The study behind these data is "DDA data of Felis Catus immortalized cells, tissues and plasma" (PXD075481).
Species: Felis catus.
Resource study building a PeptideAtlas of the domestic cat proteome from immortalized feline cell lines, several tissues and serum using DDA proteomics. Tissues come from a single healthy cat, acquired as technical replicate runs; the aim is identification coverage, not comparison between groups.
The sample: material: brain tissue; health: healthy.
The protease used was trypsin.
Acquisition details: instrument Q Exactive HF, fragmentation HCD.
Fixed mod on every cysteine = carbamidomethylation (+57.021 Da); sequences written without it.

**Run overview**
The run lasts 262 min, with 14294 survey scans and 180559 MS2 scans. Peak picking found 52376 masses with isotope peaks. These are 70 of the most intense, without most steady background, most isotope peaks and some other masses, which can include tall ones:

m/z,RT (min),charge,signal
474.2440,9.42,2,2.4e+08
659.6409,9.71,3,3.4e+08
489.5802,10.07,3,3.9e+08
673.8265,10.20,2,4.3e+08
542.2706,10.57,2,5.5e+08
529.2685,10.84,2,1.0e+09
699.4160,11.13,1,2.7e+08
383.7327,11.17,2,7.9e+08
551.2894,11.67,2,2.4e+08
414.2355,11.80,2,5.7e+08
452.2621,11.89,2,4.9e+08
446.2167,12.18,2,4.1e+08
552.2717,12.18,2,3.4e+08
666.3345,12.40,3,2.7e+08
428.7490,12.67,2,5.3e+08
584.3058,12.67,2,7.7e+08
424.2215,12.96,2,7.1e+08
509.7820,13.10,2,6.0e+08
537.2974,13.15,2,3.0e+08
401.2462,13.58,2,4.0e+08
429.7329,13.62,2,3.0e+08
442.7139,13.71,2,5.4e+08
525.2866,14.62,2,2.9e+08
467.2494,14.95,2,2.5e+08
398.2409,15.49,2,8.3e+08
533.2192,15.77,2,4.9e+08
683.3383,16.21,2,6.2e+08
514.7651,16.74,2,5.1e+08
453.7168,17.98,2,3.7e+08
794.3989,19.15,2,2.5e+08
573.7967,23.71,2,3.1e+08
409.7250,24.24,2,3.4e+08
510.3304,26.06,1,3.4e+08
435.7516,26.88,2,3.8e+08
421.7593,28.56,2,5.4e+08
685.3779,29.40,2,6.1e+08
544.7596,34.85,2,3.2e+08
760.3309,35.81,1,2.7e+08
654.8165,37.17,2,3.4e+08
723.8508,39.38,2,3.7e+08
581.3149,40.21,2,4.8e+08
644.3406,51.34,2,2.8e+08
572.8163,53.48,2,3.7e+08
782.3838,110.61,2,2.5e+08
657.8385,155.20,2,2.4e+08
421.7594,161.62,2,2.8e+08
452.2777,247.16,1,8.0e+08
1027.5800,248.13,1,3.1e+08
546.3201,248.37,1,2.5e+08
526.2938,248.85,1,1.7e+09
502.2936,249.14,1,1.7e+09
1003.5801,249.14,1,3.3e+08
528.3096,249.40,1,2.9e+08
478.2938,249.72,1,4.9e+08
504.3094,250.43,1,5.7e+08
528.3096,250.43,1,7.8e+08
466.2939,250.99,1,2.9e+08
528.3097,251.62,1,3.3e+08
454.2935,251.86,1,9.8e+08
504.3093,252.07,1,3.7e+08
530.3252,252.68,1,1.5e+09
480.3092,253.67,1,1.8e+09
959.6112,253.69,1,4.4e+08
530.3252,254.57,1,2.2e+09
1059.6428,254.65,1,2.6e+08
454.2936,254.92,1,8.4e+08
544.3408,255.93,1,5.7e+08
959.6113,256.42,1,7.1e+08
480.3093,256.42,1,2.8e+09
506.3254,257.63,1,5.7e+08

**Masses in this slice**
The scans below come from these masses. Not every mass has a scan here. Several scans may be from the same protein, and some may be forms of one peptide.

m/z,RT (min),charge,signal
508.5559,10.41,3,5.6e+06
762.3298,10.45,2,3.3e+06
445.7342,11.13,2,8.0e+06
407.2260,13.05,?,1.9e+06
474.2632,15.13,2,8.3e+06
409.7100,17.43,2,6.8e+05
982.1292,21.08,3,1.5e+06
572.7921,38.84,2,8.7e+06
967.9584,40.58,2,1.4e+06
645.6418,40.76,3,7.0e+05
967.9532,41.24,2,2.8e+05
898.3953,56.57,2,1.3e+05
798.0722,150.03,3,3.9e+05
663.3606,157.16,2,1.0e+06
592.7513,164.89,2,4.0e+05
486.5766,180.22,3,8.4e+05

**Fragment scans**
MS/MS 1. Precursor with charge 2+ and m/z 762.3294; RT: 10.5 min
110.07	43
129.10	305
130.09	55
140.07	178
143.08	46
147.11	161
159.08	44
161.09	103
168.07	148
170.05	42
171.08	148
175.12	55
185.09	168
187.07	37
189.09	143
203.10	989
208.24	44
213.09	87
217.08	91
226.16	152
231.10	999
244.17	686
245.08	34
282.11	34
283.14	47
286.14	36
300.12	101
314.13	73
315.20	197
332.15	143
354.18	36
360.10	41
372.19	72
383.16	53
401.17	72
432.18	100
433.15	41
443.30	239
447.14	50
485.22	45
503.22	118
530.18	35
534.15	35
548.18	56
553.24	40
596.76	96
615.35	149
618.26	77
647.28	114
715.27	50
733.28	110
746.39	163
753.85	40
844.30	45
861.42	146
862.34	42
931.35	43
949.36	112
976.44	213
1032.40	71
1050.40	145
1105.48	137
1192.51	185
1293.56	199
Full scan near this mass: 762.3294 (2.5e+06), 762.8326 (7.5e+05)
Annotated peaks:
- 147.11: y_1 +K
- 244.17: y_2 +P
- 315.20: y_3 +A
- 443.30: y_4 +K
- 615.35: y_6 +GD
- 746.39: y_7 +M
- 861.42: y_8 +D
- 976.44: y_9 +D
- 1105.48: y_10 +E
- 553.24: y_10^2+
- 1192.51: y_11 +S
- 596.76: y_11^2+
- 1293.56: y_12 +T
- 647.28: y_12^2+
- 231.10: b_2 +TE
- 332.15: b_3 +T
- 129.10: y_1-H2O
- 130.09: y_1-NH3
- 226.16: y_2-H2O
- 213.09: b_2-H2O
- 314.13: b_3-H2O
- 401.17: b_4-H2O
- 203.10: a_2
- 161.09: internal-TS-CO
- 171.08: internal-TS-H2O
- 189.09: internal-TS
- 217.08: internal-SE
- 245.08: internal-ED
- 360.10: internal-EDD
- 372.19: internal-GDKA
- 433.15: internal-TSED
- 447.14: internal-SEDD
Candidates, best first:
- TETSEDDMGDKAPK 99%
From: Receptor expression-enhancing protein (REEP2, A0ABI7YS63)

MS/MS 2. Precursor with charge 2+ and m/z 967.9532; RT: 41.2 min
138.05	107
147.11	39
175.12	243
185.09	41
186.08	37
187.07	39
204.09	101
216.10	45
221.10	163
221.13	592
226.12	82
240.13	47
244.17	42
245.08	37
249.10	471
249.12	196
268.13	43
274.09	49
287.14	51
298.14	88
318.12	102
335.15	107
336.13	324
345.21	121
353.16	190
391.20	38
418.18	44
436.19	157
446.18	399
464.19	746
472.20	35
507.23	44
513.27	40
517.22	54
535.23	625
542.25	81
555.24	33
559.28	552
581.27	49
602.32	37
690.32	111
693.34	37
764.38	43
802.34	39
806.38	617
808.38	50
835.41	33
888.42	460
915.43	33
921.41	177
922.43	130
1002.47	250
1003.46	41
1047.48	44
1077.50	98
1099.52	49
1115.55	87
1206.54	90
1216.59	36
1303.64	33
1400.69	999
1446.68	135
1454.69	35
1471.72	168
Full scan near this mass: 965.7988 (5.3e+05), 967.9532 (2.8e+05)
Annotated peaks:
- 175.12: y_1 +R
- 391.20: y_3 +SE
- 559.28: y_5 +PA
- 690.32: y_6 +M
- 888.42: y_8 +PT
- 1002.47: y_9 +N
- 1115.55: y_10 +L
- 1216.59: y_11 +T
- 1303.64: y_12 +S
- 1400.69: y_13 +P
- 1471.72: y_14 +A
- 249.10: b_2 +(pyro)-QH
- 336.13: b_3 +S
- 464.19: b_4 +Q
- 535.23: b_5 +A
- 1047.48: b_10
- 287.14: y_2-NH3
- 542.25: y_5-NH3
- 1454.69: y_14-NH3
- 835.41: y_16-NH3^2+
- 318.12: b_3-H2O
- 446.18: b_4-H2O
- 517.22: b_5-H2O
- 802.34: b_8-H2O
- 915.43: b_9-H2O
- 221.10: a_2
- 436.19: a_4
- 507.23: a_5
- 185.09: internal-PS
- 216.10: internal-SQ
- 335.15: internal-HSQ-H2O
- 353.16: internal-HSQ
- 513.27: internal-PSTLN
Candidates, best first:
- (pyro)-QHSQAPSTLNPTMPASER 99%
From: Synaptic Ras GTPase activating protein 1 (SYNGAP1, A0ABI8AE44)

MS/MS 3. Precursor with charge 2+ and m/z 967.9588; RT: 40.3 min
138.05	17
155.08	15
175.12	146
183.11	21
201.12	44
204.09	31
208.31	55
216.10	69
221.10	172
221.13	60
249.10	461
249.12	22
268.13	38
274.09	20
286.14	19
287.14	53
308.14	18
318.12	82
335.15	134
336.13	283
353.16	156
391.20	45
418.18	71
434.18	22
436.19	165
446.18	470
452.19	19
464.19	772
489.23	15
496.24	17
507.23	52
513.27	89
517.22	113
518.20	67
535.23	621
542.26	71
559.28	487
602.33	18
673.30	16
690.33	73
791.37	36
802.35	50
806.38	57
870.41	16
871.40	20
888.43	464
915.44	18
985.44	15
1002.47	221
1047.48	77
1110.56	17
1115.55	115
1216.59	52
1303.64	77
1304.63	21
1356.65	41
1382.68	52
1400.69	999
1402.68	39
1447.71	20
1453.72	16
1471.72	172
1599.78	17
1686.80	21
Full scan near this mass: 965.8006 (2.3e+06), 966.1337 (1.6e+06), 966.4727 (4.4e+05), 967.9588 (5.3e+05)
Same precursor as scan 2. Shared peaks include scan 2's y_6, y_8, y_9, y_10, y_11, y_12, y_13 and y_14.
Annotated peaks:
- 175.12: y_1 +R
- 391.20: y_3 +SE
- 559.28: y_5 +PA
- 690.33: y_6 +M
- 791.37: y_7 +T
- 888.43: y_8 +P
- 1002.47: y_9 +N
- 1115.55: y_10 +L
- 1216.59: y_11 +T
- 1303.64: y_12 +S
- 1400.69: y_13 +P
- 1471.72: y_14 +A
- 1599.78: y_15 +Q
- 1686.80: y_16 +S
- 249.10: b_2 +(pyro)-QH
- 336.13: b_3 +S
- 464.19: b_4 +Q
- 535.23: b_5 +A
- 1047.48: b_10
- 287.14: y_2-NH3
- 542.26: y_5-NH3
- 673.30: y_6-NH3
- 870.41: y_8-H2O
- 871.40: y_8-NH3
- 985.44: y_9-NH3
- 1382.68: y_13-H2O
- 1453.72: y_14-H2O
- 318.12: b_3-H2O
- 446.18: b_4-H2O
- 517.22: b_5-H2O
- 518.20: b_5-NH3
- 802.35: b_8-H2O
- 915.44: b_9-H2O
- 221.10: a_2
- 308.14: a_3
- 436.19: a_4
- 507.23: a_5
- 216.10: internal-SQ
- 268.13: internal-PST-H2O
- 286.14: internal-PST
- 335.15: internal-HSQ-H2O
- 353.16: internal-HSQ
- 513.27: internal-PSTLN
Candidates, best first:
- (pyro)-QHSQAPSTLNPTMPASER 99%
From: Synaptic Ras GTPase activating protein 1 (SYNGAP1, A0ABI8AE44)

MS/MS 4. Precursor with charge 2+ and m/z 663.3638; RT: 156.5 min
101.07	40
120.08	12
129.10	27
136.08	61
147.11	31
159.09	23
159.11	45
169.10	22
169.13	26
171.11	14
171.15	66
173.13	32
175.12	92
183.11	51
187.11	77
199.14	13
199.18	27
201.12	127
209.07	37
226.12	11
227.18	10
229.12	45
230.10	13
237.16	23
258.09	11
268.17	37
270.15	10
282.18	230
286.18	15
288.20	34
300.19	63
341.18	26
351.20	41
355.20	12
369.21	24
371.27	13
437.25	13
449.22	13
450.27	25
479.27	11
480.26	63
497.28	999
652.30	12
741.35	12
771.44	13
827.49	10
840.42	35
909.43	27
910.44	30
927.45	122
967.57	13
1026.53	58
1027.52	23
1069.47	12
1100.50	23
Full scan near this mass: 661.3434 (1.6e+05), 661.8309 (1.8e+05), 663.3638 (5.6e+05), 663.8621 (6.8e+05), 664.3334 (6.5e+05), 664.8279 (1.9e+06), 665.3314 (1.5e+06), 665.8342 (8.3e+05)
Annotated peaks:
- 175.12: y_1 +R
- 497.28: y_4 +PPQ
- 741.35: y_6 +ED
- 840.42: y_7 +V
- 927.45: y_8 +S
- 1026.53: y_9 +V
- 201.12: b_2 +LS
- 300.19: b_3 +V
- 479.27: y_4-H2O
- 480.26: y_4-NH3
- 909.43: y_8-H2O
- 910.44: y_8-NH3
- 183.11: b_2-H2O
- 282.18: b_3-H2O
- 173.13: a_2
- 159.11: internal-SV-CO
- 169.10: internal-SV-H2O
- 171.15: internal-VV-CO
- 187.11: internal-SV
- 199.14: internal-VV
- 226.12: internal-PQ
- 229.12: internal-VE
- 268.17: internal-SVV-H2O
- 286.18: internal-SVV
- 101.07: imm Q
Candidates, best first:
- LSVVSVEDPPQR 99%
From: Electron transfer flavoprotein subunit beta (Etfb, M3VZA6)

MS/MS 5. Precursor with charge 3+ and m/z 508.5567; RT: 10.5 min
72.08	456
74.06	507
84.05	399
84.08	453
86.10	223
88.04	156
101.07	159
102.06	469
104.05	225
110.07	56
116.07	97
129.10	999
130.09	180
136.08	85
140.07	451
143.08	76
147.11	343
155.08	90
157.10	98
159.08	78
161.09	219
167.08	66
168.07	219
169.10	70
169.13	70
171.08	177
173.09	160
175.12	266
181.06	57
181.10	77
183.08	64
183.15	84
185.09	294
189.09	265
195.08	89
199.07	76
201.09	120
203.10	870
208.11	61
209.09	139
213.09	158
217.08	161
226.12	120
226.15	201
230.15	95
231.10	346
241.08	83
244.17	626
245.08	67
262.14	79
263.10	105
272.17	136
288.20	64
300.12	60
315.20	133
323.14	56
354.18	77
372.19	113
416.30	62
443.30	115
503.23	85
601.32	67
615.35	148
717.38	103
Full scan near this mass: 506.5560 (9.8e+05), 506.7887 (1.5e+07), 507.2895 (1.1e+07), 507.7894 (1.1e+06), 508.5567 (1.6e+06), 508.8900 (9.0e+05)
The same neutral mass as scan 1, in a different charge state and at about the same time. The peaks in common include scan 1's b_2, y_1, y_2, y_3, y_4 and y_6.
Annotated peaks:
- 147.11: y_1 +K
- 74.06: y_1^2+
- 244.17: y_2 +P
- 315.20: y_3 +A
- 443.30: y_4 +K
- 615.35: y_6 +GD
- 231.10: b_2 +TE
- 129.10: y_1-H2O
- 130.09: y_1-NH3
- 226.15: y_2-H2O
- 213.09: b_2-H2O
- 203.10: a_2
- 372.19: internal-GDKA
- 84.05: imm E-H2O
- 84.08: imm K-NH3
- 88.04: imm D
- 102.06: imm E
- 104.05: imm M
Candidates, best first:
- TETSEDDMGDKAPK 90%
From: Receptor expression-enhancing protein (REEP2, A0ABI7YS63)

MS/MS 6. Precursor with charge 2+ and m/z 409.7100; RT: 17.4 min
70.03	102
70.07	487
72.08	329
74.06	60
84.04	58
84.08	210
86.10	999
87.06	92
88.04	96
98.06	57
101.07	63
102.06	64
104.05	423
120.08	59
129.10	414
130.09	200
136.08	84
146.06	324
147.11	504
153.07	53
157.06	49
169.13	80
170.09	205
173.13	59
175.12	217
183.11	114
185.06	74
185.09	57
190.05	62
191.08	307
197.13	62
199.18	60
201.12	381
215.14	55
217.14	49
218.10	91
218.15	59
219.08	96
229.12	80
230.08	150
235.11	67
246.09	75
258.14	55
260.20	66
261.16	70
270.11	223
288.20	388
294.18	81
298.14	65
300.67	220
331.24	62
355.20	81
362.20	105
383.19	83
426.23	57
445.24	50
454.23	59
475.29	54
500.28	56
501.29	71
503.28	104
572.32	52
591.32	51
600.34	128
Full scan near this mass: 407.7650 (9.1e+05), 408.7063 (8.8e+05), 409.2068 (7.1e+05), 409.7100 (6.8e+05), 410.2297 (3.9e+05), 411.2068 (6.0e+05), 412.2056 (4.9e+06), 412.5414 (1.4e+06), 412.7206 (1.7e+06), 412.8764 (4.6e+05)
Annotated peaks:
- 147.11: y_1 +K
- 218.15: y_2 +A
- 331.24: y_3 +L
- 503.28: y_5 +GD
- 600.34: y_6 +P
- 300.67: y_6^2+
- 219.08: b_2 +MS
- 129.10: y_1-H2O
- 130.09: y_1-NH3
- 201.12: y_2-NH3
- 191.08: a_2
- 185.09: internal-SP
- 229.12: internal-DL
- 270.11: internal-PGD
- 383.19: internal-PGDL
- 454.23: internal-PGDLA
- 70.07: imm P
- 84.08: imm K-NH3
- 86.10: imm L/I
- 88.04: imm D
- 104.05: imm M
Candidates, best first:
- MSPGDLAK 99%
From: Leucine rich repeat and sterile alpha motif containing 1 (LRSAM1, A0ABI7ZMV7)

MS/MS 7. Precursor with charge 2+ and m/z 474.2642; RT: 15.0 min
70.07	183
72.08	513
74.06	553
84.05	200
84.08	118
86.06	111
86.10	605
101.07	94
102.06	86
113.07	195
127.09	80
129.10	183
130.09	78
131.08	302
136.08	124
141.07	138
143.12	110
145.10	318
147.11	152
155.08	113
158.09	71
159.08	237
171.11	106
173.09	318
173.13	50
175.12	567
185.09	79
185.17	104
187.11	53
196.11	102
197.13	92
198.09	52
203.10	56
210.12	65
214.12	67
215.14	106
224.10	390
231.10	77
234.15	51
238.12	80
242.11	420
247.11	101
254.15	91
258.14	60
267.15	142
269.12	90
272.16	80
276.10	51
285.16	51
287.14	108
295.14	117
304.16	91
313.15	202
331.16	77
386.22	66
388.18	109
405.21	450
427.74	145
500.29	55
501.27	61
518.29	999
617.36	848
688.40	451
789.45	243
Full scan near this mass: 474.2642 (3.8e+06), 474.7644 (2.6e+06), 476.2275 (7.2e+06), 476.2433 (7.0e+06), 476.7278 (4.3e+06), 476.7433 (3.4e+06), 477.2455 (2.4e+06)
Annotated peaks:
- 175.12: y_1 +R
- 304.16: y_2 +E
- 405.21: y_3 +T
- 518.29: y_4 +L
- 617.36: y_5 +V
- 688.40: y_6 +A
- 789.45: y_7 +T
- 159.08: b_2 +GT
- 331.16: b_4 +TA
- 158.09: y_1-NH3
- 287.14: y_2-NH3
- 388.18: y_3-NH3
- 500.29: y_4-H2O
- 501.27: y_4-NH3
- 386.22: y_7-H2O^2+
- 141.07: b_2-H2O
- 242.11: b_3-H2O
- 313.15: b_4-H2O
- 131.08: a_2
- 143.12: internal-AV-CO
- 145.10: internal-TA-CO
- 155.08: internal-TA-H2O
- 171.11: internal-AV
- 173.09: internal-TA
- 185.09: internal-TT-H2O
- 197.13: internal-LT-H2O
- 203.10: internal-TT
- 215.14: internal-LT
- 231.10: internal-TE
- 254.15: internal-TAV-H2O
- 272.16: internal-TAV
- 72.08: imm V
- 74.06: imm T
- 84.05: imm E-H2O
- 86.10: imm L/I
- 102.06: imm E
Candidates, best first:
- GTTAVLTER 99%
From: Proteasome subunit beta (PSMB7, A0ABI7Z326)

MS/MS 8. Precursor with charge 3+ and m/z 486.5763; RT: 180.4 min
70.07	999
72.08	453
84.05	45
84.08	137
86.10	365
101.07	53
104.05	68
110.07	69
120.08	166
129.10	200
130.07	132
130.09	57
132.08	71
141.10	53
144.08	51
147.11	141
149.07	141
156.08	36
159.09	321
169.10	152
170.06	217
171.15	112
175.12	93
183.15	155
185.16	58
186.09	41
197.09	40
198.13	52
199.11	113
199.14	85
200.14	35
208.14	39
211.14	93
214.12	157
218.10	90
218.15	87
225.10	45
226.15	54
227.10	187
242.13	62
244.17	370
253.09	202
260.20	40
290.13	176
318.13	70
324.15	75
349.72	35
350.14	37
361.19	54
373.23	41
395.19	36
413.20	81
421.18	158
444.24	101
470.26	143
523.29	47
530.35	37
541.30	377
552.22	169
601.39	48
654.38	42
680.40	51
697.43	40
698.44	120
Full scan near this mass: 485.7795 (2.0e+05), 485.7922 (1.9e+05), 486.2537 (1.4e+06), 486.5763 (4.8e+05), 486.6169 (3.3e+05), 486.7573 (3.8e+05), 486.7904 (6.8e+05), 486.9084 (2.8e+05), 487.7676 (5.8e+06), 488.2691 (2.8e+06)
Annotated peaks:
- 147.11: y_1 +K
- 244.17: y_2 +P
- 470.26: y_4 +PE
- 680.40: y_6 +PL
- 253.09: b_2 +DH
- 350.14: b_3 +P
- 421.18: b_4 +A
- 552.22: b_5 +M
- 129.10: y_1-H2O
- 130.09: y_1-NH3
- 226.15: y_2-H2O
- 225.10: a_2
- 324.15: internal-PEP
- 70.07: imm P
- 84.05: imm E-H2O
- 84.08: imm K-NH3
- 86.10: imm L/I
- 104.05: imm M
- 110.07: imm H
Candidates, best first:
- DHPAMPEPLPEPK 99%
From: Synaptic Ras GTPase activating protein 1 (SYNGAP1, A0ABI8AE44)

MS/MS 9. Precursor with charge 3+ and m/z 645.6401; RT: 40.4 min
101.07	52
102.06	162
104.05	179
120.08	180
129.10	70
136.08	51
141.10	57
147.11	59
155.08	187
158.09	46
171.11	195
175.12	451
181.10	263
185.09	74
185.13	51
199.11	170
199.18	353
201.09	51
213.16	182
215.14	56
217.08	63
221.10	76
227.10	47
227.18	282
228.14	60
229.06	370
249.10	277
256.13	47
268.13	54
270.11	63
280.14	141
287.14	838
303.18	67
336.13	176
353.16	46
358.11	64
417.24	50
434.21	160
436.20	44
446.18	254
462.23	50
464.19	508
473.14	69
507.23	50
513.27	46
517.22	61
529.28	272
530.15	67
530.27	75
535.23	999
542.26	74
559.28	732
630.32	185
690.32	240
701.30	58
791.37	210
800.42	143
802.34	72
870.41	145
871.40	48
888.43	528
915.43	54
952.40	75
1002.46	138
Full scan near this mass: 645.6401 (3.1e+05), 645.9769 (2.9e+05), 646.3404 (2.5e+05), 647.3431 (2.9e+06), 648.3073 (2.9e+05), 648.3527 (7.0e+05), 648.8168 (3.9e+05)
Same neutral mass as scan 3, at another charge and at about the same time. Shared peaks include that scan's b_4, b_5, y_1, y_5, y_6, y_7, y_8 and y_9.
Annotated peaks:
- 175.12: y_1 +R
- 462.23: y_4 +ASE
- 559.28: y_5 +P
- 280.14: y_5^2+
- 690.32: y_6 +M
- 791.37: y_7 +T
- 888.43: y_8 +P
- 1002.46: y_9 +N
- 249.10: b_2 +(pyro)-QH
- 336.13: b_3 +S
- 464.19: b_4 +Q
- 535.23: b_5 +A
- 158.09: y_1-NH3
- 287.14: y_2-NH3
- 542.26: y_5-NH3
- 870.41: y_8-H2O
- 871.40: y_8-NH3
- 436.20: y_8-NH3^2+
- 446.18: b_4-H2O
- 517.22: b_5-H2O
- 701.30: b_7-H2O
- 802.34: b_8-H2O
- 915.43: b_9-H2O
- 221.10: a_2
- 507.23: a_5
- 171.11: internal-PT-CO
- 181.10: internal-PT-H2O
- 185.09: internal-PS
- 199.11: internal-PT
- 215.14: internal-TL
- 217.08: internal-SE
- 228.14: internal-LN
- 256.13: internal-APS
- 353.16: internal-HSQ
- 513.27: internal-PSTLN
- 101.07: imm Q
- 102.06: imm E
- 104.05: imm M
Candidates, best first:
- (pyro)-QHSQAPSTLNPTMPASER 99%
From: Synaptic Ras GTPase activating protein 1 (SYNGAP1, A0ABI8AE44)

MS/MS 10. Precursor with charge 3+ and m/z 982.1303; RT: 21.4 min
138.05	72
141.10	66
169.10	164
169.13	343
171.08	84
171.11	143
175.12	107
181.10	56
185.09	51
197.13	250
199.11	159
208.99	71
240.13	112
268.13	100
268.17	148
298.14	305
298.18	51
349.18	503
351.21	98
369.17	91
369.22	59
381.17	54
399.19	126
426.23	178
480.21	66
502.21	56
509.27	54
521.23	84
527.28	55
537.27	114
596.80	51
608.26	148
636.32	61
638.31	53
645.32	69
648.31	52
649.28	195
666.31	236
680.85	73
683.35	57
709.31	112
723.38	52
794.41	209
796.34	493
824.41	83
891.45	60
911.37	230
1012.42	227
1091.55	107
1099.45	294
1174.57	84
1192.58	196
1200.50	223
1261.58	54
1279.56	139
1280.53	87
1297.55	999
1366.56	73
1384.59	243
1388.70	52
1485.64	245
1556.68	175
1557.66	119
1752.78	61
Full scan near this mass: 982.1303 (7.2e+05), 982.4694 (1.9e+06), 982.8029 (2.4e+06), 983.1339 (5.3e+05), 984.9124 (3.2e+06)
Annotated peaks:
- 175.12: y_1 +R
- 349.18: y_3 +SS
- 521.23: y_5 +GD
- 608.26: y_6 +S
- 709.31: y_7 +T
- 796.34: y_8 +S
- 911.37: y_9 +D
- 1012.42: y_10 +T
- 1099.45: y_11 +S
- 1200.50: y_12 +T
- 1297.55: y_13 +P
- 649.28: y_13^2+
- 1384.59: y_14 +S
- 1485.64: y_15 +T
- 1556.68: y_16 +A
- 1752.78: y_18 +PV
- 369.17: b_3 +(pyro)-QEK
- 185.09: b_3^2+
- 537.27: b_5 +PA
- 666.31: b_6 +E
- 794.41: b_7 +K
- 891.45: b_8 +P
- 1091.55: b_10 +AE
- 1192.58: b_11 +T
- 596.80: b_11^2+
- 645.32: b_12^2+ +P
- 1388.70: b_13 +V
- 824.41: b_16^2+ +ATS
- 1279.56: y_13-H2O
- 1280.53: y_13-NH3
- 1366.56: y_14-H2O
- 648.31: b_6-H2O
- 1174.57: b_11-H2O
- 636.32: b_12-H2O^2+
- 509.27: a_5
- 638.31: a_6
- 141.10: internal-PA-CO
- 169.10: internal-PA
- 169.13: internal-PV-CO
- 171.11: internal-VA
- 181.10: internal-TP-H2O
- 197.13: internal-PV
- 199.11: internal-TP
- 268.17: internal-PVA
- 298.14: internal-PAE
- 298.18: internal-TPV
- 369.22: internal-TPVA
- 399.19: internal-PAET
- 426.23: internal-EKPA
Candidates, best first:
- (pyro)-QEKPAEKPAETPVATSPTSTDSTSGDSSR 99%
From: UV excision repair protein RAD23 (RAD23B, A0ABI7WU66)

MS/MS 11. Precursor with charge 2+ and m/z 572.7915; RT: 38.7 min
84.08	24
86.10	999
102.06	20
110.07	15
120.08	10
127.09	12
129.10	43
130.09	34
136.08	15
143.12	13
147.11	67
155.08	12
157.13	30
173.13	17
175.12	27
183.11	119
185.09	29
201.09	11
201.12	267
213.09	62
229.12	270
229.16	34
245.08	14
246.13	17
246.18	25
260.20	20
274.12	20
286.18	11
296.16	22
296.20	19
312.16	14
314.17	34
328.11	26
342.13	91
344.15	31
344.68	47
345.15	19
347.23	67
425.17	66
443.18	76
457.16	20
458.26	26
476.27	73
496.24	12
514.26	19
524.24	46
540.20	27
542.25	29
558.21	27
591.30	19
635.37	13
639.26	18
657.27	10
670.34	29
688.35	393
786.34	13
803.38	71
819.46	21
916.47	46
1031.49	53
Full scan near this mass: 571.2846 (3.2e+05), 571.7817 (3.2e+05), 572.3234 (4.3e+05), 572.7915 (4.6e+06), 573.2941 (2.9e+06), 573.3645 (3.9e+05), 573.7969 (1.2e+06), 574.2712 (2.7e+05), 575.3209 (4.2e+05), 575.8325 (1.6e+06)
Annotated peaks:
- 147.11: y_1 +K
- 246.18: y_2 +V
- 347.23: y_3 +T
- 476.27: y_4 +E
- 591.30: y_5 +D
- 688.35: y_6 +P
- 344.68: y_6^2+
- 803.38: y_7 +D
- 916.47: y_8 +I
- 1031.49: y_9 +D
- 229.12: b_2 +ID
- 129.10: y_1-H2O
- 130.09: y_1-NH3
- 229.16: y_2-NH3
- 458.26: y_4-H2O
- 670.34: y_6-H2O
- 201.12: a_2
- 185.09: internal-DP-CO
- 213.09: internal-DP
- 245.08: internal-DE
- 328.11: internal-DPD
- 342.13: internal-PDE
- 344.15: internal-DID
- 443.18: internal-PDET
- 457.16: internal-DPDE
- 542.25: internal-PDETV
- 84.08: imm K-NH3
- 86.10: imm L/I
- 102.06: imm E
Candidates, best first:
- IDIDPDETVK 99%
From: UV excision repair protein RAD23 (RAD23B, A0ABI7WU66)

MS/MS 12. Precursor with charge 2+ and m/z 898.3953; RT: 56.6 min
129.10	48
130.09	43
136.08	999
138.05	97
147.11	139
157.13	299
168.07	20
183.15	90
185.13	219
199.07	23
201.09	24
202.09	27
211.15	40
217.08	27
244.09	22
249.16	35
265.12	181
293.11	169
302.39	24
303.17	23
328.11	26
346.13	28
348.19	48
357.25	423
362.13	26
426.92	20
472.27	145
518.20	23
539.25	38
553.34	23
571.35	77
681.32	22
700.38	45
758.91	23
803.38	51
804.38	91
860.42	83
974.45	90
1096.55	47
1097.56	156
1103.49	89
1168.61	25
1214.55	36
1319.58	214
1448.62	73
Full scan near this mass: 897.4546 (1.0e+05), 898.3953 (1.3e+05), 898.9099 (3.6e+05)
Annotated peaks:
- 147.11: y_1 +K
- 357.25: y_3 +PI
- 472.27: y_4 +D
- 571.35: y_5 +V
- 700.38: y_6 +E
- 860.42: y_7 +C
- 974.45: y_8 +N
- 1103.49: y_9 +E
- 1319.58: y_11 +SE
- 1448.62: y_12 +E
- 185.13: b_2 +AL
- 348.19: b_3 +Y
- 129.10: y_1-H2O
- 130.09: y_1-NH3
- 553.34: y_5-H2O
- 157.13: a_2
- 183.15: internal-PI-CO
- 199.07: internal-ES-H2O
- 211.15: internal-PI
- 217.08: internal-ES
- 244.09: internal-EN
- 265.12: internal-YE-CO
- 293.11: internal-YE
- 136.08: imm Y
Candidates, best first:
- ALYESEENCEVDPIK 90%
From: Synaptic Ras GTPase activating protein 1 (SYNGAP1, A0ABI8AE44)

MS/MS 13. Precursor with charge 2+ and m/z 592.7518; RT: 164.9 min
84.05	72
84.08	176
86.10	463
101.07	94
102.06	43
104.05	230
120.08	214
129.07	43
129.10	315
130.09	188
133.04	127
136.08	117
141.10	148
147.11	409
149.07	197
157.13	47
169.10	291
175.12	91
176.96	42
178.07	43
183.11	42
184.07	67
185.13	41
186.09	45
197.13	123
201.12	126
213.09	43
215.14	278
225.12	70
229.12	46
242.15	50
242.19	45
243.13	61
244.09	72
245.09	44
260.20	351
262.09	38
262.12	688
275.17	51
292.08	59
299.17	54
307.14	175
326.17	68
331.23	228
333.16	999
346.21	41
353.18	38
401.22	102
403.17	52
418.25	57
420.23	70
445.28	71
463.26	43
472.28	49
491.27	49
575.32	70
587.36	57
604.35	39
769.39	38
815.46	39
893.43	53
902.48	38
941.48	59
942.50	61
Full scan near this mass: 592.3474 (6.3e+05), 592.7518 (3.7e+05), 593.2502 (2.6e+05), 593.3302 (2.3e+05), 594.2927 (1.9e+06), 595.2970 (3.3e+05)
Annotated peaks:
- 147.11: y_1 +K
- 307.14: y_2 +C
- 420.23: y_3 +L
- 491.27: y_4 +A
- 604.35: y_5 +L
- 893.43: y_7 +CE
- 292.08: b_2 +MC
- 129.10: y_1-H2O
- 130.09: y_1-NH3
- 403.17: internal-CEL
- 84.05: imm E-H2O
- 84.08: imm K-NH3
- 86.10: imm L/I
- 102.06: imm E
- 104.05: imm M
- 133.04: imm C(cam)
Candidates, best first:
- MCCELALCK 99%
From: Synaptic Ras GTPase activating protein 1 (SYNGAP1, A0ABI8AE44)

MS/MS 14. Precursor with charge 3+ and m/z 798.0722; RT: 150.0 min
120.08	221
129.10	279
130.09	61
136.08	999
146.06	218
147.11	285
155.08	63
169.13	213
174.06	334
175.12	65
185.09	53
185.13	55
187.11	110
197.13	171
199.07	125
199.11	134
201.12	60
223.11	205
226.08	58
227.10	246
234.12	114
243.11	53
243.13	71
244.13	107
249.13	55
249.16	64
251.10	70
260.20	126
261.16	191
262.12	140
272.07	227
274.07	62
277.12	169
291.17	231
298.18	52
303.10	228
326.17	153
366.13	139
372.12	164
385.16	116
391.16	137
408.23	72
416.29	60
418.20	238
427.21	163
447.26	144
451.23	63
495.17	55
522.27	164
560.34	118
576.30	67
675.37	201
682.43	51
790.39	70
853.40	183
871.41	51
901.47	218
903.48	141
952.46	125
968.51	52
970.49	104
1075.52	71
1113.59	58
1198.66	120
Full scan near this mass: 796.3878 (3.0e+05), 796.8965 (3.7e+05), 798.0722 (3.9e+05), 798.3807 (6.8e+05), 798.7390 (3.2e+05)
Annotated peaks:
- 147.11: y_1 +K
- 291.17: y_3 +SG
- 447.26: y_5 +GV
- 576.30: y_6 +E
- 675.37: y_7 +V
- 901.47: y_9 +PE
- 451.23: y_9^2+
- 1075.52: y_11 +SS
- 199.11: b_2 +TP
- 298.18: b_3 +V
- 427.21: b_4 +E
- 871.41: b_9
- 970.49: b_10 +V
- 129.10: y_1-H2O
- 130.09: y_1-NH3
- 187.11: y_2-NH3
- 853.40: b_9-H2O
- 952.46: b_10-H2O
- 244.13: internal-GVS
- 326.17: internal-PVE
- 136.08: imm Y
Candidates, best first:
- TPVEGAQTSVYLASSPEVEGVSGK 99%
From: 5'-nucleotidase, cytosolic IB (NT5C1B, A0ABI7X7T2)

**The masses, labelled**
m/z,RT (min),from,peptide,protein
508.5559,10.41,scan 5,TETSEDDMGDKAPK,REEP2
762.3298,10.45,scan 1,TETSEDDMGDKAPK,REEP2
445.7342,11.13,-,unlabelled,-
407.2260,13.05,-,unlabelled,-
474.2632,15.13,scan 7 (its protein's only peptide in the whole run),GTTAVLTER,PSMB7 (rests on one peptide)
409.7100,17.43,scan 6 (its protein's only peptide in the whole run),MSPGDLAK,LRSAM1 (rests on one peptide)
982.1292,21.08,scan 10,(pyro)-QEKPAEKPAETPVATSPTSTDSTSGDSSR,RAD23B
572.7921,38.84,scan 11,IDIDPDETVK,RAD23B
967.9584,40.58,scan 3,(pyro)-QHSQAPSTLNPTMPASER,SYNGAP1
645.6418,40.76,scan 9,(pyro)-QHSQAPSTLNPTMPASER,SYNGAP1
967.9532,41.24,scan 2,(pyro)-QHSQAPSTLNPTMPASER,SYNGAP1
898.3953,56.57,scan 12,ALYESEENCEVDPIK,SYNGAP1
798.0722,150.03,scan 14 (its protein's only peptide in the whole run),TPVEGAQTSVYLASSPEVEGVSGK,NT5C1B (rests on one peptide)
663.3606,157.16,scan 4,LSVVSVEDPPQR,Etfb
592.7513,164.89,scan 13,MCCELALCK,SYNGAP1
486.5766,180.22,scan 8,DHPAMPEPLPEPK,SYNGAP1

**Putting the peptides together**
- Scans 2, 3, 8, 9, 12 and 13: 4 peptides of Synaptic Ras GTPase activating protein 1 (SYNGAP1, A0ABI8AE44). These scans cover residues 517-531, 546-554, 1138-1155 and 1278-1290 of its 1345 residues.
- Scans 10 and 11: 2 peptides of UV excision repair protein RAD23 (RAD23B, A0ABI7WU66). These scans cover residues 15-24 and 145-173 of its 408 residues.